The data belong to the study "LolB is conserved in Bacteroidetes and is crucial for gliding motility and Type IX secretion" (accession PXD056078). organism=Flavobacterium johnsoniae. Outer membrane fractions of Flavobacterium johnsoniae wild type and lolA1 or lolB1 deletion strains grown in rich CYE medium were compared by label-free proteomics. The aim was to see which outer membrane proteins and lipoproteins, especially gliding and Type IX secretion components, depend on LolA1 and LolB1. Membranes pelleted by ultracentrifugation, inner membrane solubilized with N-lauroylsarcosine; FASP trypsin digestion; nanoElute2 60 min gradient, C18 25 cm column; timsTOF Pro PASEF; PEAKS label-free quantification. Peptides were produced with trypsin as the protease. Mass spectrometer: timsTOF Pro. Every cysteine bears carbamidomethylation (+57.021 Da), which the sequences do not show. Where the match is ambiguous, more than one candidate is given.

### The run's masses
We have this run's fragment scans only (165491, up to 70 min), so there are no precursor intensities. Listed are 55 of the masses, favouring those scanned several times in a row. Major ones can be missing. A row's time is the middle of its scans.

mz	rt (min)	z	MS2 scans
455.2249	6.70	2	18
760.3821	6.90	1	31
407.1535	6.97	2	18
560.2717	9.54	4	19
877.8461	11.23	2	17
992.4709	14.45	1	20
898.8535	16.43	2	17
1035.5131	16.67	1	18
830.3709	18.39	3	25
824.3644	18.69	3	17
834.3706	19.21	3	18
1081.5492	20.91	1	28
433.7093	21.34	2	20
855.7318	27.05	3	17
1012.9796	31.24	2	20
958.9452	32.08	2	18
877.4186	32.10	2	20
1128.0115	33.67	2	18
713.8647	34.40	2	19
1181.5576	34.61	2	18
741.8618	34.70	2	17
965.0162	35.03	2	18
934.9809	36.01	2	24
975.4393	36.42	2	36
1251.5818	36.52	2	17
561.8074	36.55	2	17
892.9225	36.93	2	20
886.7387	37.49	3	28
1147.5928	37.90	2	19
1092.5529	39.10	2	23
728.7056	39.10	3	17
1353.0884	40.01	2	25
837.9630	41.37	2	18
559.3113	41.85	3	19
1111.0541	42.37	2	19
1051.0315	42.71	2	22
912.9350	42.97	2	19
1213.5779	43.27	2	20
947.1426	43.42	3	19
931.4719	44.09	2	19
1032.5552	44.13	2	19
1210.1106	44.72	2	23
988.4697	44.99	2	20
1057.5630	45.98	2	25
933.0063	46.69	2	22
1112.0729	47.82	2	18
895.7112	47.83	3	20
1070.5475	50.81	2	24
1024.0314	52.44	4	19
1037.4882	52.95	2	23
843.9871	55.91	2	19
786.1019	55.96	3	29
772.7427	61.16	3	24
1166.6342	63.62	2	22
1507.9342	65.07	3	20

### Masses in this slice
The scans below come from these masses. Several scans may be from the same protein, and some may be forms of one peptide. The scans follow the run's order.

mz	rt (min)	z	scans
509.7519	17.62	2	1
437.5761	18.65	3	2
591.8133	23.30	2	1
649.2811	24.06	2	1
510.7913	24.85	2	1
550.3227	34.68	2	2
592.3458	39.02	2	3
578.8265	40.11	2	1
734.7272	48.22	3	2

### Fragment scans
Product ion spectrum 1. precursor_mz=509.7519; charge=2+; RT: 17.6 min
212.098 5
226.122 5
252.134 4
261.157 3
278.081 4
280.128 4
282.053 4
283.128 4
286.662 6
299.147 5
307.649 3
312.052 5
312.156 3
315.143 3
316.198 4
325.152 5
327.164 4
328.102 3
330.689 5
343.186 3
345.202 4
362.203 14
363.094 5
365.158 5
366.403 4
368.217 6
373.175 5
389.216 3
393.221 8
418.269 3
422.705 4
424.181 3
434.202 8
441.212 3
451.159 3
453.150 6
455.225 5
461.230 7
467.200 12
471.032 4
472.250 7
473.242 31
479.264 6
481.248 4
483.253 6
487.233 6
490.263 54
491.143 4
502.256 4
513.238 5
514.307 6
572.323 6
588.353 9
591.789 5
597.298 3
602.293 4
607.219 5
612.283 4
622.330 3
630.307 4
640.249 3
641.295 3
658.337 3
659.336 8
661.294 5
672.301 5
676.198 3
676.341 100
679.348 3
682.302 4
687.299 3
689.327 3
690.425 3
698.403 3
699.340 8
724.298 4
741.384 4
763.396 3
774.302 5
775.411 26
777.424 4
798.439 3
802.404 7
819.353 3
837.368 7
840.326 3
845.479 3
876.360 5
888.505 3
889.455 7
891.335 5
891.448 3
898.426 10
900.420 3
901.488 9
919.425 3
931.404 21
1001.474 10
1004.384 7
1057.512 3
Peak labels: 261.157 y2, 325.152 b3-H2O, 362.203 y3, 472.250 y4-H2O, 473.242 y4-NH3, 490.263 y4, 658.337 y5-H2O, 676.341 y5, 775.411 y6, 889.455 y7
Likeliest peptide: ENVWQTNK
Confidence in the match: firm

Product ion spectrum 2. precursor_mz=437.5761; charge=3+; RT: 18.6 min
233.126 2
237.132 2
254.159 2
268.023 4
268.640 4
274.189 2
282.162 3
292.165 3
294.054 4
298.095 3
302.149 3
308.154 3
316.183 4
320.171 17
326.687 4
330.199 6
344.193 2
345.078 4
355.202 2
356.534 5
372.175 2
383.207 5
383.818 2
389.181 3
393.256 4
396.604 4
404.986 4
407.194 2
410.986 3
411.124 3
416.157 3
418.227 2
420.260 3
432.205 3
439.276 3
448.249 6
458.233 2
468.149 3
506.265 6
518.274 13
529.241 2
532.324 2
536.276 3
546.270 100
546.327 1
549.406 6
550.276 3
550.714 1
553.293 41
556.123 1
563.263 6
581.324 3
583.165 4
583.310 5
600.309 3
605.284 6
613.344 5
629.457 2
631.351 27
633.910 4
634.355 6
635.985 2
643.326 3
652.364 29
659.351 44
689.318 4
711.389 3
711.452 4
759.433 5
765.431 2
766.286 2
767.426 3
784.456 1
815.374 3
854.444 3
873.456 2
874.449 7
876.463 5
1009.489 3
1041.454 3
Peak labels: 254.159 RP internal, 268.640 y4-NH3++, 292.165 YK internal, 320.171 b2, 326.687 y5++, 407.194 DYK internal, 420.260 y3-H2O, 518.274 a4, 529.241 b4-NH3, 536.276 y4-NH3, 546.270 b4, 553.293 y4, 634.355 y5-H2O, 652.364 y5, 659.351 b5, 873.456 b7
Likeliest peptide: YRPELVDYKK
Confidence in the match: firm

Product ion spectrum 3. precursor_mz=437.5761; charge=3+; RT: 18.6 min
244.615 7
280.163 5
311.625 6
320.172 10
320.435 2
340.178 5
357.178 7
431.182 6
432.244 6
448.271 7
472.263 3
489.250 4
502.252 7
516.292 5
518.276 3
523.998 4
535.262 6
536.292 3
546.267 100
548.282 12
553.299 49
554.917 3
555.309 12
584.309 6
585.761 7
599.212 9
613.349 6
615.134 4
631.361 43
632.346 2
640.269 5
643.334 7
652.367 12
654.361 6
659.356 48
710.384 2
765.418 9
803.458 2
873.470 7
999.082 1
Same precursor as scan 2 and at about the same time. Recurring here: scan 2's b2, b4, b5, y4 and y5.
Peak labels: 320.172 b2, 518.276 a4, 546.267 b4, 553.299 y4, 631.361 a5, 652.367 y5, 659.356 b5
Likeliest peptide: YRPELVDYKK
Confidence in the match: good

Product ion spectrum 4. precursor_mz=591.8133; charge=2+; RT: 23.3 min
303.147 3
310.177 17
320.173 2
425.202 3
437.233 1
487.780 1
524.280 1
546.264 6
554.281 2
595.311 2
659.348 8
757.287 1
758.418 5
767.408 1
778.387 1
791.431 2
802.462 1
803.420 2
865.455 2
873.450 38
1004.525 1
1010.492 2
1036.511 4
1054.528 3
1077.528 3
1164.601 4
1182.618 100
Compared with scan 2, this peptide measures about 128.09 Da lighter. Shared peaks include scan 2's b2, b4, b5 and b7. Moved by the same mass: scan 2's y4 to 425.202 (y3 here), y5 to 524.280 (y4 here).
Peak labels: 303.147 b2-NH3, 310.177 y2, 320.173 b2, 425.202 y3, 437.233 b7++, 524.280 y4, 546.264 b4, 554.281 PELVD internal, 659.348 b5, 758.418 b6, 873.450 b7, 1036.511 b8, 1182.618 prec
Likeliest peptide: YRPELVDYK
Confidence in the match: firm

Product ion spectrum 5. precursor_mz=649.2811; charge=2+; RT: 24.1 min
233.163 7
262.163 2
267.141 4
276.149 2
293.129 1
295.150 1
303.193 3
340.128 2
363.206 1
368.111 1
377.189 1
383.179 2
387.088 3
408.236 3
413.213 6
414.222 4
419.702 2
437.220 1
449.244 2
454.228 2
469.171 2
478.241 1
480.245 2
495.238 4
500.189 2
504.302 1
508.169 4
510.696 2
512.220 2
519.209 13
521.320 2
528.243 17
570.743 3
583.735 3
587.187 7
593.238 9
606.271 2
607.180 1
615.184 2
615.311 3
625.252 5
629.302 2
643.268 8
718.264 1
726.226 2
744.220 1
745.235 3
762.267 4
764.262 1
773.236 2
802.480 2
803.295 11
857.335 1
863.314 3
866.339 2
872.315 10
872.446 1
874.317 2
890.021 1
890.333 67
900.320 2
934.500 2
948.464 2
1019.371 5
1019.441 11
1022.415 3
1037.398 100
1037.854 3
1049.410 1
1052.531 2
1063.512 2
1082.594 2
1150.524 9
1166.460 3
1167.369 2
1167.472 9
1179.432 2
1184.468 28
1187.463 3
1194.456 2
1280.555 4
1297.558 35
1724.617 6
Peak labels: 233.163 a2, 408.236 b3, 413.213 y3, 510.696 y8-NH3++, 519.209 y8++, 528.243 y4, 583.735 y9-H2O++, 625.252 y5-H2O, 643.268 y5, 803.295 y6, 872.315 y7-H2O, 890.333 y7, 1019.371 y8-H2O, 1022.415 b8, 1037.398 y8, 1166.460 y9-H2O, 1184.468 y9, 1297.558 prec
Likeliest peptide: IFFSCDDHEK
Confidence in the match: firm

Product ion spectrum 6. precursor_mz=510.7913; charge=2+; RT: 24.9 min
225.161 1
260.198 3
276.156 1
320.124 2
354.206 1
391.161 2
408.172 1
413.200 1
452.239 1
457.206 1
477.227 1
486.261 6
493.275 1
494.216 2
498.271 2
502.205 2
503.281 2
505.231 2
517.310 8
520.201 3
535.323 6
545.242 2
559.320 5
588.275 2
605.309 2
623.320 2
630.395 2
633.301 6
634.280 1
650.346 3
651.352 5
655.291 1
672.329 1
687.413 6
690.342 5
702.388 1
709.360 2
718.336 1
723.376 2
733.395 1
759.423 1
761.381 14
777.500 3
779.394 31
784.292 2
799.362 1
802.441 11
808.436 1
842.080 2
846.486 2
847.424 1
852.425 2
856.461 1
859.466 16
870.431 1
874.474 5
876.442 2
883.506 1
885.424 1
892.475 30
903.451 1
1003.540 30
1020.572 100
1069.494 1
Peak labels: 225.161 b2-NH3, 260.198 y2, 320.124 DFG internal, 354.206 b3-NH3, 391.161 DFGA internal, 486.261 b4, 505.231 LEDF internal, 535.323 y5, 650.346 y6, 672.329 b6-H2O, 690.342 b6, 761.381 b7, 779.394 y7, 856.461 b8-H2O, 874.474 b8, 892.475 y8, 1020.572 prec
Likeliest peptide: KLEDFGAIK
Confidence in the match: firm

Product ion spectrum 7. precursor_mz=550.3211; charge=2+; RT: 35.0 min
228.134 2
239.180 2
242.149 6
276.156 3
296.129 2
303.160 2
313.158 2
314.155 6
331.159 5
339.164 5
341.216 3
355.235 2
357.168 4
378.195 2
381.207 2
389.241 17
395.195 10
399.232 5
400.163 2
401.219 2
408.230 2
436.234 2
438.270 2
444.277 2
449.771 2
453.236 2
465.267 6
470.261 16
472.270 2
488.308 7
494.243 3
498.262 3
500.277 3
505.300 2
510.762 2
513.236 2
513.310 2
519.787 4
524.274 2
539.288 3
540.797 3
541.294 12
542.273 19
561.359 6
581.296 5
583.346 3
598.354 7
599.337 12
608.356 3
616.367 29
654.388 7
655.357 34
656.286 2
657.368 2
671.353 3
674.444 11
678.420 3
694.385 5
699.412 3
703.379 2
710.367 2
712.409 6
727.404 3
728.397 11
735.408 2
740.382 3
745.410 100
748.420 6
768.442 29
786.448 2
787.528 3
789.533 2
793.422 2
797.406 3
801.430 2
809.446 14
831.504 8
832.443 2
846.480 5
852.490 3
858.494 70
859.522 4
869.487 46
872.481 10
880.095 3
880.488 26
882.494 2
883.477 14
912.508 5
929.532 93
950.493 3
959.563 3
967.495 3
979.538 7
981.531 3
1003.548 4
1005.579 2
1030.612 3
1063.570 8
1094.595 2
Peak labels: 228.134 QV internal, 242.149 b3, 276.156 y2, 341.216 QVL internal, 355.235 b4, 389.241 y3, 465.267 y8++, 470.261 IEQV internal, 488.308 y4, 598.354 y5-H2O, 599.337 y5-NH3, 616.367 y5, 727.404 y6-H2O, 745.410 y6, 858.494 y7, 912.508 y8-NH3, 929.532 y8
Likeliest peptide: AVAIEQVLEK
Confidence in the match: firm

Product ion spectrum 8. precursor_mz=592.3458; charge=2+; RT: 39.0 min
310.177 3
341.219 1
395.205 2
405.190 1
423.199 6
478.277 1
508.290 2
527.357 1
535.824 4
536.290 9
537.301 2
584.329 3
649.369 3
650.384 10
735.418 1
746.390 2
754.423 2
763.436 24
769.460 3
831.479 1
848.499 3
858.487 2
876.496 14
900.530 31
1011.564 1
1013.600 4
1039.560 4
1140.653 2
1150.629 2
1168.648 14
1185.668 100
Peak labels: 527.357 y5, 769.460 y8, 1013.600 y10
Likeliest peptide: GLIMGNAPAVLK
Confidence in the match: good

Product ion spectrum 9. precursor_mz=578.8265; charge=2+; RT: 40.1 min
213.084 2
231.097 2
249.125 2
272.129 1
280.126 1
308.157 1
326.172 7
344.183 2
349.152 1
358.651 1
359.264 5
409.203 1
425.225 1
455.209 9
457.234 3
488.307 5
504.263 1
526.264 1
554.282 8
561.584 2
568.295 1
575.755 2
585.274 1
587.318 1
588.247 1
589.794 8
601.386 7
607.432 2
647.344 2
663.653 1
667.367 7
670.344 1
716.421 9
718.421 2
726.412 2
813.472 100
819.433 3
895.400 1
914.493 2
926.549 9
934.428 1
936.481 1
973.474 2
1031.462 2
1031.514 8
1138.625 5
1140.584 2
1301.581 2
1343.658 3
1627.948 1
Peak labels: 213.084 b2-H2O, 231.097 b2, 326.172 b3-H2O, 344.183 b3, 359.264 y3, 455.209 PDLE internal, 488.307 y4, 554.282 PDLEV internal, 601.386 y5, 667.367 PDLEVI internal, 716.421 y6, 813.472 y7, 926.549 y8
Likeliest peptide: ETLPDLEVIK
Confidence in the match: firm

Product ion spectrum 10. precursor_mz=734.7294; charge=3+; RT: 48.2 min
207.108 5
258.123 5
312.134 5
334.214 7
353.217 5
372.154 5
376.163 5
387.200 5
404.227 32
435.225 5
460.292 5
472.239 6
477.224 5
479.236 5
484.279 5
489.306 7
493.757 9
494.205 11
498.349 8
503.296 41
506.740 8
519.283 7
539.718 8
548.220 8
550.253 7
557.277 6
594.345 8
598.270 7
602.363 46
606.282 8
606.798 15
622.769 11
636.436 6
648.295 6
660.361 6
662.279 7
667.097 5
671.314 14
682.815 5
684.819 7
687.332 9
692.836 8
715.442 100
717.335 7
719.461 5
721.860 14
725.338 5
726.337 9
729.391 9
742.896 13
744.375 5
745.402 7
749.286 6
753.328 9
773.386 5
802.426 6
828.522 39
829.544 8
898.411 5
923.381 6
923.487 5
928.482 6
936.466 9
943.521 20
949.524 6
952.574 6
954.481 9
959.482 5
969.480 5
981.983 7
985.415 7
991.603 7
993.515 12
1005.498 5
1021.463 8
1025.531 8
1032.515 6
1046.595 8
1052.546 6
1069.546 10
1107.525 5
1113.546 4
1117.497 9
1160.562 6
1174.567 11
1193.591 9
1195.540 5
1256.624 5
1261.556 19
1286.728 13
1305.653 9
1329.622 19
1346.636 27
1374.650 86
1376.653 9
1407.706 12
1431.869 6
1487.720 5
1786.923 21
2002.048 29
Peak labels: 387.200 y4-NH3, 404.227 y4, 489.306 YLIV internal, 503.296 y5, 602.363 y6, 606.282 b10++, 715.442 y7, 742.896 y13++, 744.375 b12++, 828.522 y8, 969.480 b8, 991.603 y9, 1193.591 b10-H2O, 1374.650 b11, 1487.720 b12, 2002.048 y17
Likeliest peptide: SIFQELHNQNYLIVVATGR
Confidence in the match: firm

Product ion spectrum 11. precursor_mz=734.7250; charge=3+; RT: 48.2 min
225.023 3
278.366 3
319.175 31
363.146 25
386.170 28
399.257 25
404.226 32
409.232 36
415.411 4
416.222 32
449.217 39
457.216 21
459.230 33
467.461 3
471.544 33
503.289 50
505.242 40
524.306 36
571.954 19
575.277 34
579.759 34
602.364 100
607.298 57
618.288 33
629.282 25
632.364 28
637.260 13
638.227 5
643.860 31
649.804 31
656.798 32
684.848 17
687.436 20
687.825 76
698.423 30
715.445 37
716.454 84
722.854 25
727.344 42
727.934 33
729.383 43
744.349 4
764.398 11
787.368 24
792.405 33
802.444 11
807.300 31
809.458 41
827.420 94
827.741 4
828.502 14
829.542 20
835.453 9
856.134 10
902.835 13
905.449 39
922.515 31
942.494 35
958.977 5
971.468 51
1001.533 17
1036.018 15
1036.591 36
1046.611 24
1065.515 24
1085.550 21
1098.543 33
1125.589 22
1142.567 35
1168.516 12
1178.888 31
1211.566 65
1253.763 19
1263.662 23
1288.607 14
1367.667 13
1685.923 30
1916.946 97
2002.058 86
Same precursor as scan 10 and at about the same time. Shared peaks include that scan's y4, y5, y6, y7 and y17.
Peak labels: 404.226 y4, 459.230 b4-NH3, 503.289 y5, 602.364 y6, 687.825 b11++, 698.423 y7-NH3, 715.445 y7, 792.405 b13-NH3++, 1001.533 y17++, 1211.566 b10, 2002.058 y17
Likeliest peptide: SIFQELHNQNYLIVVATGR
Confidence in the match: good

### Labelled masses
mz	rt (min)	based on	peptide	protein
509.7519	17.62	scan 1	ENVWQTNK	Cof-like hydrolase (A0A1M5VXY7)
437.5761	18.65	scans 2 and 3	YRPELVDYKK	Cof-like hydrolase (A0A1M5VXY7)
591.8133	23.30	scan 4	YRPELVDYK	Cof-like hydrolase (A0A1M5VXY7)
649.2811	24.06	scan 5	IFFSCDDHEK	Cof-like hydrolase (A0A1M5VXY7)
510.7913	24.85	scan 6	KLEDFGAIK	Cof-like hydrolase (A0A1M5VXY7)
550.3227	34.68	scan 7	AVAIEQVLEK	Cof-like hydrolase (A0A1M5VXY7)
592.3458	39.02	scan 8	GLIMGNAPAVLK	Cof-like hydrolase (A0A1M5VXY7)
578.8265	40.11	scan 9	ETLPDLEVIK	Cof-like hydrolase (A0A1M5VXY7)
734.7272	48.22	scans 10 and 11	SIFQELHNQNYLIVVATGR	Cof-like hydrolase (A0A1M5VXY7)

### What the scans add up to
- Scans 1, 2, 3, 4, 5, 6, 7, 8, 9, 10 and 11: 9 peptides of Cof-like hydrolase (SAMN05444388_12112, A0A1M5VXY7). These scans cover residues 36-54, 117-124, 138-165, 201-210 and 237-258 of its 281 residues.